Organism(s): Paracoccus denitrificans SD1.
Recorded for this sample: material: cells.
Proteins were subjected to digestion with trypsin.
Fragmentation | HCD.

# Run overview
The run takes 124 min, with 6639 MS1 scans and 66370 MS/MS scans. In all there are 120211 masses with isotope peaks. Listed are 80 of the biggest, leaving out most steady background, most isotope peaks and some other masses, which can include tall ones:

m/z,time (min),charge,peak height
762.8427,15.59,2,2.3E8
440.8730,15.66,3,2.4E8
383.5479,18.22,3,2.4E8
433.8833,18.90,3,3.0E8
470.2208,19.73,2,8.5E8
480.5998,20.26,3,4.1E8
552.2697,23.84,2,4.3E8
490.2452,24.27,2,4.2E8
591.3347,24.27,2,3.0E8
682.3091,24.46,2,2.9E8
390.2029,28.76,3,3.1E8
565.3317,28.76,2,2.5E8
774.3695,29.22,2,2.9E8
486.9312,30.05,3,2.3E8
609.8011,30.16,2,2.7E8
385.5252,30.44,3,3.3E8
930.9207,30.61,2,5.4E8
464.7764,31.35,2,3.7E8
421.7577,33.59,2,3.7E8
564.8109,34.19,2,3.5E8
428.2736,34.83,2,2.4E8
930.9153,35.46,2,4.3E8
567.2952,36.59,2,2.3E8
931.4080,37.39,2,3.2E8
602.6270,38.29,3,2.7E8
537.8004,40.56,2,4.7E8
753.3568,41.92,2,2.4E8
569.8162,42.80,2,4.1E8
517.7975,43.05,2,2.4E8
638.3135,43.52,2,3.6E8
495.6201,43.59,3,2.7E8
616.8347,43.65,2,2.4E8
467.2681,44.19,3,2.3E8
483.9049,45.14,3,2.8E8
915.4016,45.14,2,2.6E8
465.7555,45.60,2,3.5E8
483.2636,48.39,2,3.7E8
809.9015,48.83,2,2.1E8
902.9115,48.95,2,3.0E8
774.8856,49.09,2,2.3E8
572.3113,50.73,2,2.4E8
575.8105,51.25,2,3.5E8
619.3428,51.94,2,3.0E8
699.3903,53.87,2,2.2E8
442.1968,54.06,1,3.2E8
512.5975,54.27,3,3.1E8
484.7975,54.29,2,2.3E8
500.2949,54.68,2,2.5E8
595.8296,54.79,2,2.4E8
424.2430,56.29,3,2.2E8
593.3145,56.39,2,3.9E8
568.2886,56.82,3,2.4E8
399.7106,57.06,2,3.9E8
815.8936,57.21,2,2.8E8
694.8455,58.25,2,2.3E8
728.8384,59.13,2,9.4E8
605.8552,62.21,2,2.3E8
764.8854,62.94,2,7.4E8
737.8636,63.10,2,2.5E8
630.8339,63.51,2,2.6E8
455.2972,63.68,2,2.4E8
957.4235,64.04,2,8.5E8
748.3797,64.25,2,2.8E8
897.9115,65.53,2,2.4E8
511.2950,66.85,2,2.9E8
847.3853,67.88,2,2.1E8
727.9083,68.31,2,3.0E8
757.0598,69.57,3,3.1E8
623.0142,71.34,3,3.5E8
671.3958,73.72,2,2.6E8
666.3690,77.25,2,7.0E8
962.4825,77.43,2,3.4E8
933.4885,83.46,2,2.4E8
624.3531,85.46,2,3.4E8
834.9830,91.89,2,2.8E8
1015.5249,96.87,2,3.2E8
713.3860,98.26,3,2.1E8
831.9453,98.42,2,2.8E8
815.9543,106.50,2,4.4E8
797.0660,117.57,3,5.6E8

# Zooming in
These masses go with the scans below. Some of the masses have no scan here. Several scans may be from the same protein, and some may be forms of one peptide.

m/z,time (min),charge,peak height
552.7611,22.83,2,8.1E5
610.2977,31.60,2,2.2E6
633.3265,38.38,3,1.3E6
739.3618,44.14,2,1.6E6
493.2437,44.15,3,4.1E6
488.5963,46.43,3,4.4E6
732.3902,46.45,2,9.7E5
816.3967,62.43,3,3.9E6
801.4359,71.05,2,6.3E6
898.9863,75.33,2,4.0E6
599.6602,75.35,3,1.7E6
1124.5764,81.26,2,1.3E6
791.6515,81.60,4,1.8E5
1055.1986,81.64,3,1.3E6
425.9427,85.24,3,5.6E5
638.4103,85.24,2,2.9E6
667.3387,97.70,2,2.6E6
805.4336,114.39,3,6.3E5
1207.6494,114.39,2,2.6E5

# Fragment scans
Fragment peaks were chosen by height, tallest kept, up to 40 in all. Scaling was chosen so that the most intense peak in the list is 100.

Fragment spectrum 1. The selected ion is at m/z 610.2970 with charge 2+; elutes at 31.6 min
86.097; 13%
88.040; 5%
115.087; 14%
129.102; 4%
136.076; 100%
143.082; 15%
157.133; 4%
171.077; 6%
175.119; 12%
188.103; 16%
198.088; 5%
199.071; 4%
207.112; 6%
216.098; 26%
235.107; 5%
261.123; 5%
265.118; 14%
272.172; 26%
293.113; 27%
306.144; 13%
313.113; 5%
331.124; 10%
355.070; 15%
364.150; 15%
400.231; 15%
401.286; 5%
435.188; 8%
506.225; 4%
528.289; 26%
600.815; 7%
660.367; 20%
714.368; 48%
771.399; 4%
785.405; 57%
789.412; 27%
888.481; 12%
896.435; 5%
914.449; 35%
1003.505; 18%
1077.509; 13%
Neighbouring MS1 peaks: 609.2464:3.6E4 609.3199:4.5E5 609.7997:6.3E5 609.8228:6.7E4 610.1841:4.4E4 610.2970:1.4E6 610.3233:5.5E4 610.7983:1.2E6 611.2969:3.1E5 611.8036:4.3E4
Peptide call: AAYEAWQQPR
Certainty: almost certain
Interpreted peaks:
136.076 → imm. Y
785.405 → y6
714.368 → y5
914.449 → y7
293.113 → internal-YE
272.172 → y2
528.289 → y4
400.231 → y3
143.082 → b2
364.150 → internal-AYE
265.118 → internal-YE-CO
115.087 → a2
1077.509 → y8
306.144 → b3
175.119 → y1
435.188 → b4
207.112 → internal-AY-CO
896.435 → y7-H2O
235.107 → internal-AY
506.225 → b5

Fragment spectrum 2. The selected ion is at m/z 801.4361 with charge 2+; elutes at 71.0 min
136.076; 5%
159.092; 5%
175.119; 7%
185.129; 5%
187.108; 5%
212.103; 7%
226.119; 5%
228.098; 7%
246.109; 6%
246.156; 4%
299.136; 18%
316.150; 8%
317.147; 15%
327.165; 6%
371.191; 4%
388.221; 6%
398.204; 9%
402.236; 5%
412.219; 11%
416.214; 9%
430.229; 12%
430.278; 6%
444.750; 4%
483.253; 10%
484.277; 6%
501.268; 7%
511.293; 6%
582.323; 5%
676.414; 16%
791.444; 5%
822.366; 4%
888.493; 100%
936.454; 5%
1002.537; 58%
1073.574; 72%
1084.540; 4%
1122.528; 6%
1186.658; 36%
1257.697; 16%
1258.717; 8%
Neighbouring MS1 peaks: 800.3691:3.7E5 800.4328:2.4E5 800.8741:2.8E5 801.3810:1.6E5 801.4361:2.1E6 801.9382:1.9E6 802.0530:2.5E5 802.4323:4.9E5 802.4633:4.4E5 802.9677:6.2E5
Peptide call: VSGTALANPDFVALAR
Certainty: almost certain
Interpreted peaks:
888.493 → y8
1073.574 → y10
1002.537 → y9
1186.658 → y11
1257.697 → y12
676.414 → y6
317.147 → internal-SGTA
416.214 → b5
398.204 → b5-H2O
175.119 → y1
212.103 → internal-NP
228.098 → internal-SGT-H2O
246.109 → internal-SGT
388.221 → a5
511.293 → b6-H2O
430.278 → y4
327.165 → b4-H2O
187.108 → b2
791.444 → y7
582.323 → b7-H2O
185.129 → internal-AL
226.119 → b3-H2O
246.156 → y2
444.750 → y8++

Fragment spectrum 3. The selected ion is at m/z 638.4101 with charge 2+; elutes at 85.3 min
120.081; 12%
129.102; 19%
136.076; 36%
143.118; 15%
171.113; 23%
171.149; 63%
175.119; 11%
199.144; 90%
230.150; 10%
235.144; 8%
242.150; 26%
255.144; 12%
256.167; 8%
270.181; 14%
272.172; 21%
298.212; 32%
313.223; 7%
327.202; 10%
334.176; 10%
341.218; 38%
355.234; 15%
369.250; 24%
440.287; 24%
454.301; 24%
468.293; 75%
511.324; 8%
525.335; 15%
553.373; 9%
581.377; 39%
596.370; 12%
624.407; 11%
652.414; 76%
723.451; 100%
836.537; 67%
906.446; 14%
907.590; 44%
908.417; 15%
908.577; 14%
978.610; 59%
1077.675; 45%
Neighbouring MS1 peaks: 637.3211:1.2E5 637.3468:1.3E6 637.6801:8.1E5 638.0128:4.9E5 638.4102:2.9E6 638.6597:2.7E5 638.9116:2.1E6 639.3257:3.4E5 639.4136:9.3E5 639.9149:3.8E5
Peptide call: VVVAALAALPVPR
Certainty: almost certain
Interpreted peaks:
723.451 → y7
199.144 → b2
652.414 → y6
468.293 → y4
836.537 → y8
171.149 → a2
978.610 → y10
1077.675 → y11
581.377 → y5
341.218 → internal-VVAA
298.212 → b3
242.150 → internal-VAA
440.287 → b5
369.250 → b4
171.113 → internal-VA
272.172 → y2
143.118 → internal-VA-CO
355.234 → internal-VAAL
270.181 → internal-VVA
255.144 → y2-NH3
175.119 → y1
624.407 → b7
327.202 → internal-AALA
553.373 → b6
256.167 → internal-AAL

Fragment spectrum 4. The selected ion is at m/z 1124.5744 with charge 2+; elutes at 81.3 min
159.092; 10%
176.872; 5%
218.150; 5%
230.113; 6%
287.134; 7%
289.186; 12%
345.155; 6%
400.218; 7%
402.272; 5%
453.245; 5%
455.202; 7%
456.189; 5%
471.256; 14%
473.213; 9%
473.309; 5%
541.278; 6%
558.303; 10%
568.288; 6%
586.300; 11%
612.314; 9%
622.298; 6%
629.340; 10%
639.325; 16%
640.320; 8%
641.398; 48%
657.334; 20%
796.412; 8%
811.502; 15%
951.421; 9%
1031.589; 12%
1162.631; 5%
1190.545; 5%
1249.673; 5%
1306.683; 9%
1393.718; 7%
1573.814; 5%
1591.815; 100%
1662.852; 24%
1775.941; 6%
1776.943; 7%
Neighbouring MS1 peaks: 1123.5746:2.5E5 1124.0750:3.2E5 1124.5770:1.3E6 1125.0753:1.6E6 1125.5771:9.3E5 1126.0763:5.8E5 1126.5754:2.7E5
Peptide call: WGTQLAPTSGSMGYGLPAAIAAK
Certainty: almost certain
Interpreted peaks:
1591.815 → y17
641.398 → y7
1662.852 → y18
657.334 → b6
639.325 → b6-H2O
811.502 → y9
289.186 → y3
1031.589 → y11
586.300 → b5
629.340 → a6
558.303 → a5
159.092 → imm. W
1306.683 → y14
473.213 → b4
796.412 → y17++
1776.943 → y19 iso1
400.218 → internal-GTQL
1393.718 → y15
287.134 → internal-GTQ
455.202 → b4-H2O
230.113 → internal-TQ
1775.941 → y19
345.155 → b3
568.288 → b5-H2O
218.150 → y2
1573.814 → y17-H2O
1162.631 → y12
1249.673 → y13
473.309 → y5
402.272 → y4
456.189 → b4-NH3

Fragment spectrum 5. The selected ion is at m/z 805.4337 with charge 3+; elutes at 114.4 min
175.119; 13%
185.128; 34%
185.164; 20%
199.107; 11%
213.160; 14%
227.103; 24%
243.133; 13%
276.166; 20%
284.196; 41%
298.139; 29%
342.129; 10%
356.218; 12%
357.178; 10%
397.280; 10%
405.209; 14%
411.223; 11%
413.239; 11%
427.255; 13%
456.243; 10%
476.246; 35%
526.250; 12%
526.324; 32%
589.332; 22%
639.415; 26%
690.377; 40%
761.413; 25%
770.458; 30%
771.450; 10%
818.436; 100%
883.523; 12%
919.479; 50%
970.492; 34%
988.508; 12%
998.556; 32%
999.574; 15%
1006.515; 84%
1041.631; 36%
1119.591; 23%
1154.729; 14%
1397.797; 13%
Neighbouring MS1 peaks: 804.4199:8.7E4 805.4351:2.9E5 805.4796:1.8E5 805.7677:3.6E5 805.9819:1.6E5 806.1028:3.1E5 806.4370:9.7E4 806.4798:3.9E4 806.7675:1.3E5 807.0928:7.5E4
Peptide call: LAVLELMLDPEALSTGATLAETR
Certainty: almost certain
Interpreted peaks:
818.436 → y8
1006.515 → y10
919.479 → y9
284.196 → b3
690.377 → y6
476.246 → y4
185.128 → b2
526.324 → b5
998.556 → b9
298.139 → internal-PEA
761.413 → y7
227.103 → internal-PE
1119.591 → y11
589.332 → y5
276.166 → y2
185.164 → internal-VL-CO
213.160 → internal-VL
405.209 → y3
175.119 → y1
243.133 → internal-LE
883.523 → b8
356.218 → internal-LEL
988.508 → y10-H2O
411.223 → internal-PEAL
199.107 → internal-PE-CO
413.239 → internal-AVLE
397.280 → b4
342.129 → internal-DPE

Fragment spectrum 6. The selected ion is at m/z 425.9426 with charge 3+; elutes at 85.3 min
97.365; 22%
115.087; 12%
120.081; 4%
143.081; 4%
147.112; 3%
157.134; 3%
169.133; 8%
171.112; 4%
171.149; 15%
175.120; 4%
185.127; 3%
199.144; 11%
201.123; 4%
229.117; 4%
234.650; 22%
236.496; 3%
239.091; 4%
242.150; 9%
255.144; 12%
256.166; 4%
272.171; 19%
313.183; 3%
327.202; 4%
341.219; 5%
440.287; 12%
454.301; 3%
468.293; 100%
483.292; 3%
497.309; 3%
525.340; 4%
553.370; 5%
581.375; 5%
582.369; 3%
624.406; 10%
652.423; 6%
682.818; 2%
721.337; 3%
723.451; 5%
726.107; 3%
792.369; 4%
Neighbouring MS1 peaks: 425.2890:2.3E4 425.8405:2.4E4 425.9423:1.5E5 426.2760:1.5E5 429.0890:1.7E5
The same neutral mass as scan 3, in a different charge state and at about the same time. Recurring here: that scan's b5, b6, b7, y1, y2, y4, y5 and y7.
Peptide call: VVVAALAALPVPR
Certainty: almost certain
Interpreted peaks:
468.293 → y4
234.650 → y4++
272.171 → y2
171.149 → a2
115.087 → internal-AA-CO
440.287 → b5
255.144 → y2-NH3
199.144 → b2
624.406 → b7
242.150 → internal-VAA
553.370 → b6
581.375 → y5
723.451 → y7
341.219 → internal-VVAA
175.120 → y1
256.166 → internal-AAL
171.112 → internal-VA
143.081 → internal-AA
327.202 → internal-AALA
157.134 → internal-AL-CO
185.127 → internal-AL

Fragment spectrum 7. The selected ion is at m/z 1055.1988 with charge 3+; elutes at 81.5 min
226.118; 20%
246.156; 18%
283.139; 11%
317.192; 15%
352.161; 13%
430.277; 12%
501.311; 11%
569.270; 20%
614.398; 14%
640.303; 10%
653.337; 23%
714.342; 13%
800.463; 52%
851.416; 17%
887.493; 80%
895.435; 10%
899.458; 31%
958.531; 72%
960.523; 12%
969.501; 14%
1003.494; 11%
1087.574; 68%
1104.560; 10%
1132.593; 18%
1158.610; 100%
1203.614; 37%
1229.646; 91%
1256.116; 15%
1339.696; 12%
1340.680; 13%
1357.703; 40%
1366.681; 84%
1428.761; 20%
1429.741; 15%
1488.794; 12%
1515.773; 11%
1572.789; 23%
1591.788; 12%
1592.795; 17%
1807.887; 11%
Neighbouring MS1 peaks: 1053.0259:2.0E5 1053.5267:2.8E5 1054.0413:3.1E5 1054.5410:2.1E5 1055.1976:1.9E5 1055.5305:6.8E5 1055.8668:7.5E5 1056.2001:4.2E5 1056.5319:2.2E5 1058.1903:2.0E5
Peptide call: SFPALHPPLGADYPQGSAQAAEASGELALAAR
Certainty: almost certain
Interpreted peaks:
1158.610 → y12
1229.646 → y13
1366.681 → b13
887.493 → y9
958.531 → y10
1087.574 → y11
800.463 → y8
1357.703 → y14
1203.614 → b12
899.458 → y19++
1572.789 → y17
653.337 → b6
226.118 → internal-PQ
569.270 → internal-PQGSAQ
246.156 → y2
1592.795 → b15 iso1
317.192 → y3
1256.116 → y26++
614.398 → y6
1340.680 → y14-NH3
1591.788 → b15
1339.696 → y14-H2O
430.277 → y4
960.523 → b9
501.311 → y5
283.139 → internal-PQG
1003.494 → b20++
1515.773 → y16
895.435 → b18-NH3++

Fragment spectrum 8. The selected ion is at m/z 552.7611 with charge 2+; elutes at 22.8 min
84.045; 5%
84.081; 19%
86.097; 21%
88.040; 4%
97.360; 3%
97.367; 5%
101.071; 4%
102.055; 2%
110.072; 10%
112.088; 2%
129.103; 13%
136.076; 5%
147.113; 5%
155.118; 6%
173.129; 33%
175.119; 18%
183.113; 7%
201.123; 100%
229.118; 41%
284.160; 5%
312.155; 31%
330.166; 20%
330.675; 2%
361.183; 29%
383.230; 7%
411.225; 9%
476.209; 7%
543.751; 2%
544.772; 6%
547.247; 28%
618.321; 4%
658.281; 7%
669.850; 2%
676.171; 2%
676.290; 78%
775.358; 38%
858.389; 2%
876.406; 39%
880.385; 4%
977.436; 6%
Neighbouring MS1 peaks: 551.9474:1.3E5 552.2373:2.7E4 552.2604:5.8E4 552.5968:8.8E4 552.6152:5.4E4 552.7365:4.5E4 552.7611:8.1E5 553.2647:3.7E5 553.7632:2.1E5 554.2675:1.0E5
Peptide call: DLTVEADGER
Certainty: almost certain
Interpreted peaks:
201.123 → a2
676.290 → y6
229.118 → b2
876.406 → y8
775.358 → y7
312.155 → b3-H2O
361.183 → y3
547.247 → y5
86.097 → imm. L/I
330.166 → b3
175.119 → y1
411.225 → b4-H2O
658.281 → y6-H2O
476.209 → y4
84.045 → imm. E-H2O
88.040 → a1
112.088 → imm. R-NH3
543.751 → p-H2O++
102.055 → imm. E
858.389 → y8-H2O

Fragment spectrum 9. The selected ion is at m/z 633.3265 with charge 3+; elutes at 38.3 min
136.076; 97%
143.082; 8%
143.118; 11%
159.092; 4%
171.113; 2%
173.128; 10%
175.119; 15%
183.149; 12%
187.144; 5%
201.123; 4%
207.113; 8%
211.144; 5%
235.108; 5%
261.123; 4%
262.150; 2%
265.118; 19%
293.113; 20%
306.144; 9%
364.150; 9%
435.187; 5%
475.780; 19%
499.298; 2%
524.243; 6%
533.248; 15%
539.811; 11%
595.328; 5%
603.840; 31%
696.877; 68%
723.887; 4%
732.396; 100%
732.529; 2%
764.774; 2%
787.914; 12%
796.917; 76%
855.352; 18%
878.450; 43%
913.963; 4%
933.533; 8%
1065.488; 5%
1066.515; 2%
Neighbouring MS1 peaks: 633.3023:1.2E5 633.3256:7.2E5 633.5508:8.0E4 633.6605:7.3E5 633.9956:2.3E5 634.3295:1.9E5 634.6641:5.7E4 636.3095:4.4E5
Against scan 1, the neutral mass is about 678.38 Da heavier. Shared peaks include that scan's b2, b3, b4 and y1.
Peptide call: AAYEAWQQPRPTPGAVR
Certainty: almost certain
Interpreted peaks:
732.396 → y13++
136.076 → imm. Y
796.917 → y14++
696.877 → y12++
878.450 → y15++
603.840 → y11++
293.113 → internal-YE
265.118 → internal-YE-CO
475.780 → y9++
175.119 → y1
787.914 → y14-H2O++
143.118 → internal-AV-CO
539.811 → y10++
364.150 → internal-AYE
306.144 → b3
143.082 → b2
207.113 → internal-AY-CO
933.533 → y9-NH3
595.328 → y11-NH3++
435.187 → b4
235.108 → internal-AY
913.963 → y16++
723.887 → y13-NH3++
159.092 → imm. W
171.113 → internal-AV
499.298 → y5

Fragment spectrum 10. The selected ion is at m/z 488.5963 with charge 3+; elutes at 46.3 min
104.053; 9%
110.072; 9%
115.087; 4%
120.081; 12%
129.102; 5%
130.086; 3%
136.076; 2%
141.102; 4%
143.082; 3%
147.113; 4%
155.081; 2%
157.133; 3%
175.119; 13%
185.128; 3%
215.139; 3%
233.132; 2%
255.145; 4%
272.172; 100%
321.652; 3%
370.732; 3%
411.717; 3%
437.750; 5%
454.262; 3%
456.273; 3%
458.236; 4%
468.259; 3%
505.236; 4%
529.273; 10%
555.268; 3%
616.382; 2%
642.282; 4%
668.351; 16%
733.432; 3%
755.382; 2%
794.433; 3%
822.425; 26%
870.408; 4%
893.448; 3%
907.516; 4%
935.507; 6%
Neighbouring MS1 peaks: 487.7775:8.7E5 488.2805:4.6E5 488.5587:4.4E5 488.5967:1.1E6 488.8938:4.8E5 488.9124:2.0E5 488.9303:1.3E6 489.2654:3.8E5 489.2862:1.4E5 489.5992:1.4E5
Peptide call: LWRPDPGLAADPR
Certainty: almost certain
Interpreted peaks:
272.172 → y2
822.425 → b7
668.351 → b5
175.119 → y1
529.273 → y5
935.507 → b8
907.516 → a8
458.236 → y4
115.087 → internal-AA-CO
255.145 → y2-NH3
794.433 → a7
411.717 → b7++
185.128 → internal-LA
555.268 → internal-WRPD
143.082 → internal-AA
157.133 → internal-LA-CO
893.448 → y9-H2O
456.273 → b3
468.259 → b8++
155.081 → internal-PG

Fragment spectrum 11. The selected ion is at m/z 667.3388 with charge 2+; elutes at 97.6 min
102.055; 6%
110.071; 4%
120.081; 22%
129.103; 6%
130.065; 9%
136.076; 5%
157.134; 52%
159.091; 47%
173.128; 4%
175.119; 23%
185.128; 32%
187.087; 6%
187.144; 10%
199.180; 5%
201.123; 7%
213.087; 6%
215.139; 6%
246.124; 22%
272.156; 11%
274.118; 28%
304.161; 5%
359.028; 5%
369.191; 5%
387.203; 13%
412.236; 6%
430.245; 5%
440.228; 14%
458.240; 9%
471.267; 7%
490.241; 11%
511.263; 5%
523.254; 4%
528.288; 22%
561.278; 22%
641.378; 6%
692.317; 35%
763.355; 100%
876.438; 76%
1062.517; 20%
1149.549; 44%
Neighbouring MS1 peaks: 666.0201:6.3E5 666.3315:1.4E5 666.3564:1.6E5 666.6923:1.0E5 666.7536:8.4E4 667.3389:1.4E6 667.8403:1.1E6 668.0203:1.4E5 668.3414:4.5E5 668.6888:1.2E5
Peptide call: ALSWLAMAWER
Certainty: almost certain
Interpreted peaks:
763.355 → y6
876.438 → y7
157.134 → a2
159.091 → imm. W
1149.549 → y9
692.317 → y5
185.128 → b2
274.118 → internal-SW
175.119 → y1
561.278 → y4
246.124 → internal-SW-CO
1062.517 → y8
440.228 → b4-H2O
387.203 → internal-LSW
490.241 → y3
458.240 → b4
201.123 → internal-LS
102.055 → imm. E
430.245 → a4
304.161 → y2
369.191 → internal-LSW-H2O
523.254 → y8-NH3++
173.128 → internal-LS-CO

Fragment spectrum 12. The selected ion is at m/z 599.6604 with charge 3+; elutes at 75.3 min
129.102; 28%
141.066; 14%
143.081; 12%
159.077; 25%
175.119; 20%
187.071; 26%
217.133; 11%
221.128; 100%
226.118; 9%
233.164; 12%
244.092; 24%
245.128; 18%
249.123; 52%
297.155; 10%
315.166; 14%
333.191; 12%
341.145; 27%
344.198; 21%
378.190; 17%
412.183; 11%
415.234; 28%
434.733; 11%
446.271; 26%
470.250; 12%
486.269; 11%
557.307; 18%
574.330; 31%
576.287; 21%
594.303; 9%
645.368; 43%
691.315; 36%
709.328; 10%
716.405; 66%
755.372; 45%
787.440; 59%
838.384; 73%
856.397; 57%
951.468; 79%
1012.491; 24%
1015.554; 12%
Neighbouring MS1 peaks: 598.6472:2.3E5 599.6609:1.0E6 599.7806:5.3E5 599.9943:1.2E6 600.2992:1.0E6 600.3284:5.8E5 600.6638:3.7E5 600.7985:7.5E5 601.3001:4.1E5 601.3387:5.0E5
Peptide call: AAPFVAPQDLAAAQSLAR
Certainty: almost certain
Interpreted peaks:
716.405 → y7
787.440 → y8
645.368 → y6
574.330 → y5
415.234 → internal-APFV
341.145 → internal-PQD
446.271 → y4
344.198 → internal-PFV
175.119 → y1
557.307 → b6
143.081 → b2
1015.554 → y10
486.269 → b5
412.183 → internal-APQD
297.155 → internal-APQ
Probably co-isolated: GEGVFDNFWK, 2+, precursor 599.78. Ions: b2 187.071, b3 244.092, y2 333.191, y4 594.303, y5 709.328, y6 856.397, y8 1012.491

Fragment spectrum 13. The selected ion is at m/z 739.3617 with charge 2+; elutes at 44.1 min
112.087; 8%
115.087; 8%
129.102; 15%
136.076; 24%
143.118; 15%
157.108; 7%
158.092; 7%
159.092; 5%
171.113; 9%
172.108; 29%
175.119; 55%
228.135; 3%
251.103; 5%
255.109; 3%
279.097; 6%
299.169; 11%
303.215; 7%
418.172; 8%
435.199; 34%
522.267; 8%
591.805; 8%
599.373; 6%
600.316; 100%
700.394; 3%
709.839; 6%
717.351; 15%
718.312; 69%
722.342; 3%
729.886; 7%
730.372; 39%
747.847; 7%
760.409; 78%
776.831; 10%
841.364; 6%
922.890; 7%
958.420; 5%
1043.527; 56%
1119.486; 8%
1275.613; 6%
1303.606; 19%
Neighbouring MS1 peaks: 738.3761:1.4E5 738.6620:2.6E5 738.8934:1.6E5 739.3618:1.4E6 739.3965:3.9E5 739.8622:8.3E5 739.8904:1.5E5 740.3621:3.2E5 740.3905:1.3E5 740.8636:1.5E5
Peptide call: YDRPADWTNLAR
Certainty: highly likely
Interpreted peaks:
600.316 → y10++
760.409 → y6
718.312 → b6
1043.527 → y9
175.119 → y1
435.199 → b3
136.076 → imm. Y
1303.606 → b11
299.169 → internal-NLA
1119.486 → b9
112.087 → imm. R-NH3
522.267 → y9++
418.172 → b3-NH3
591.805 → y10-NH3++
157.108 → y1-H2O
158.092 → y1-NH3
279.097 → b2
1275.613 → a11
251.103 → a2
159.092 → imm. W
228.135 → internal-NL

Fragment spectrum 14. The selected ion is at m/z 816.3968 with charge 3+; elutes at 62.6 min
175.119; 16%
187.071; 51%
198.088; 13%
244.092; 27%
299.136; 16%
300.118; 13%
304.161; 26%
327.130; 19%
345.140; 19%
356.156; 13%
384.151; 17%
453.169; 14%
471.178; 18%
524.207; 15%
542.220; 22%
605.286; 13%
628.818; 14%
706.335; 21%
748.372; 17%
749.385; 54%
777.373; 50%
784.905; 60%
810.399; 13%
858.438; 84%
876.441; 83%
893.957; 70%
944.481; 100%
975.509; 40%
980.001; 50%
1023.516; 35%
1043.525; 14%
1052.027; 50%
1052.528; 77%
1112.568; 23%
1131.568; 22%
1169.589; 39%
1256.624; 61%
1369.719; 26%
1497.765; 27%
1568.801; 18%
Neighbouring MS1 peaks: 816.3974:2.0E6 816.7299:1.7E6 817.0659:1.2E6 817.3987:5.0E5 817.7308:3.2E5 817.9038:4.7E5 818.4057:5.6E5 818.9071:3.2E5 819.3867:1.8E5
Peptide call: GEGTGSATAFAGALSGHVVATTAEER
Certainty: almost certain
Interpreted peaks:
944.481 → y19++
858.438 → y17++
876.441 → y8
1052.528 → y22++ iso1
893.957 → y18++
1256.624 → y12
784.905 → y16++
749.385 → y15++
187.071 → b2
777.373 → y7
1052.027 → y22++
980.001 → y20++
975.509 → y9
1169.589 → y11
1023.516 → y21++
1497.765 → y15
244.092 → b3
304.161 → y2
1112.568 → y10
542.220 → b7-H2O
706.335 → y6
327.130 → b4-H2O
345.140 → b4
471.178 → b6-H2O
1568.801 → y16
384.151 → b5-H2O
175.119 → y1
628.818 → y12++
810.399 → p-H2O+++
605.286 → y5

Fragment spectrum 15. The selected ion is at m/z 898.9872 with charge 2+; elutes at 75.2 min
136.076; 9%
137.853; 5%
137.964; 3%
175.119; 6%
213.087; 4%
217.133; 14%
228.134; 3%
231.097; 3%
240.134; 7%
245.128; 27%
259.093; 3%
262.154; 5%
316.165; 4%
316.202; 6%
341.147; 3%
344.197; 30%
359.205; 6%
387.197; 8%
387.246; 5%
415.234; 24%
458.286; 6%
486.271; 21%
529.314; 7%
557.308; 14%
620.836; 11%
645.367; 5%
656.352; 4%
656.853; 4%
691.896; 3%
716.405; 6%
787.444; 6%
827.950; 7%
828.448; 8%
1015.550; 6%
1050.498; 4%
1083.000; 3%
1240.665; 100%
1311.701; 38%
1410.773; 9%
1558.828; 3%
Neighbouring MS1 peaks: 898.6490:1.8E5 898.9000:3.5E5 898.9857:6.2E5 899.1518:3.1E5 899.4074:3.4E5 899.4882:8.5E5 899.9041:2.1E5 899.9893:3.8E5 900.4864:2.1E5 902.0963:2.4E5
The same neutral mass as scan 12, in a different charge state and at about the same time. Recurring here: scan 12's b5, b6, y1, y6, y7, y8 and y10.
Peptide call: AAPFVAPQDLAAAQSLAR
Certainty: almost certain
Interpreted peaks:
1240.665 → y12
1311.701 → y13
344.197 → internal-PFV
245.128 → internal-PF
415.234 → internal-APFV
486.271 → b5
557.308 → b6
217.133 → internal-PF-CO
620.836 → y12++
1410.773 → y14
828.448 → y16++ iso1
240.134 → b3
529.314 → a6
827.950 → y16++
1015.550 → y10
716.405 → y7
787.444 → y8
175.119 → y1
645.367 → y6
316.165 → internal-APF
656.853 → y13++ iso1
656.352 → y13++
341.147 → internal-PQD

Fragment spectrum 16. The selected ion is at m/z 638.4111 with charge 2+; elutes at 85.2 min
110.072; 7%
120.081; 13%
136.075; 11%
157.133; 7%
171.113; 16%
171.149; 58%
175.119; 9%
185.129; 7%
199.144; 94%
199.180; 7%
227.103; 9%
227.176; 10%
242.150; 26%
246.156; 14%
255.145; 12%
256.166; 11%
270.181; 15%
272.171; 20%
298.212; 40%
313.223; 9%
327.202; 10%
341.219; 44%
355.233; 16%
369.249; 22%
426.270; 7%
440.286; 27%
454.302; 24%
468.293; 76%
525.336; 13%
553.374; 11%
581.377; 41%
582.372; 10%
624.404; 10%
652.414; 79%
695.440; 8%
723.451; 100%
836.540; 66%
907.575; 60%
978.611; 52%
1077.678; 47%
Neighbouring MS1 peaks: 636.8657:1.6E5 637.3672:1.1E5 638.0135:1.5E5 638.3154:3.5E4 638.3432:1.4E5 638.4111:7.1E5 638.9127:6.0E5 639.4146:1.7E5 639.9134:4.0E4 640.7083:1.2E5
The same neutral mass as scan 6, in a different charge state and at about the same time. The peaks in common include that scan's b5, b6, b7, y1, y2, y4, y5 and y7.
Peptide call: VVVAALAALPVPR
Certainty: almost certain
Interpreted peaks:
723.451 → y7
199.144 → b2
652.414 → y6
468.293 → y4
836.540 → y8
907.575 → y9
171.149 → a2
978.611 → y10
1077.678 → y11
341.219 → internal-VVAA
581.377 → y5
298.212 → b3
440.286 → b5
242.150 → internal-VAA
369.249 → b4
272.171 → y2
171.113 → internal-VA
355.233 → internal-VAAL
270.181 → internal-VVA
255.145 → y2-NH3
256.166 → internal-AAL
553.374 → b6
327.202 → internal-AALA
624.404 → b7
175.119 → y1
695.440 → b8
157.133 → internal-AL-CO
185.129 → internal-AL

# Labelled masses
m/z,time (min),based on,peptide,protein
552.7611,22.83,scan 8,DLTVEADGER,Alpha-2-macroglobulin domain protein (A1B4L0)
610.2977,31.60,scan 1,AAYEAWQQPR,Thiamine pyrophosphate enzyme TPP binding domain protein (A1AZQ1)
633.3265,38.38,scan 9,AAYEAWQQPRPTPGAVR,Thiamine pyrophosphate enzyme TPP binding domain protein (A1AZQ1)
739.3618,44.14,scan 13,YDRPADWTNLAR,Alpha-2-macroglobulin domain protein (A1B4L0)
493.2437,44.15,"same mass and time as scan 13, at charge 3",YDRPADWTNLAR,Alpha-2-macroglobulin domain protein (A1B4L0)
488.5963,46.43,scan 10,LWRPDPGLAADPR,Thiamine pyrophosphate enzyme TPP binding domain protein (A1AZQ1)
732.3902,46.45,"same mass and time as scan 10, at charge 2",LWRPDPGLAADPR,Thiamine pyrophosphate enzyme TPP binding domain protein (A1AZQ1)
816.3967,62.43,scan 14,GEGTGSATAFAGALSGHVVATTAEER,Alpha-2-macroglobulin domain protein (A1B4L0)
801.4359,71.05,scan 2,VSGTALANPDFVALAR,Thiamine pyrophosphate enzyme TPP binding domain protein (A1AZQ1)
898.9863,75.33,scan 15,AAPFVAPQDLAAAQSLAR,Alpha-2-macroglobulin domain protein (A1B4L0)
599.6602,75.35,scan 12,AAPFVAPQDLAAAQSLAR,Alpha-2-macroglobulin domain protein (A1B4L0)
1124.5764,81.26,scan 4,WGTQLAPTSGSMGYGLPAAIAAK,Thiamine pyrophosphate enzyme TPP binding domain protein (A1AZQ1)
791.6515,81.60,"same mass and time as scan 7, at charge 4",SFPALHPPLGADYPQGSAQAAEASGELALAAR,Alpha-2-macroglobulin domain protein (A1B4L0)
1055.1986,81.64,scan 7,SFPALHPPLGADYPQGSAQAAEASGELALAAR,Alpha-2-macroglobulin domain protein (A1B4L0)
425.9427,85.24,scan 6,VVVAALAALPVPR,Thiamine pyrophosphate enzyme TPP binding domain protein (A1AZQ1)
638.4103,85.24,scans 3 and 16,VVVAALAALPVPR,Thiamine pyrophosphate enzyme TPP binding domain protein (A1AZQ1)
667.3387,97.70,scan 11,ALSWLAMAWER,Alpha-2-macroglobulin domain protein (A1B4L0)
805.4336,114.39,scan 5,LAVLELMLDPEALSTGATLAETR,Thiamine pyrophosphate enzyme TPP binding domain protein (A1AZQ1)
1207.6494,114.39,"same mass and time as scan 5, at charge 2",LAVLELMLDPEALSTGATLAETR,Thiamine pyrophosphate enzyme TPP binding domain protein (A1AZQ1)

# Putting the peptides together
- Scans 1, 2, 3, 4, 5, 6, 9, 10 and 16: 7 peptides of Thiamine pyrophosphate enzyme TPP binding domain protein (Pden_0633, A1AZQ1). These scans cover residues 307-332, 343-359, 397-419, 478-493 and 521-543 of its 553 residues.
- Scans 7, 8, 11, 12, 13, 14 and 15: 6 peptides of Alpha-2-macroglobulin domain protein (Pden_2364, A1B4L0). These scans cover residues 85-110, 119-168, 177-188, 225-235 and 312-321 of its 1833 residues.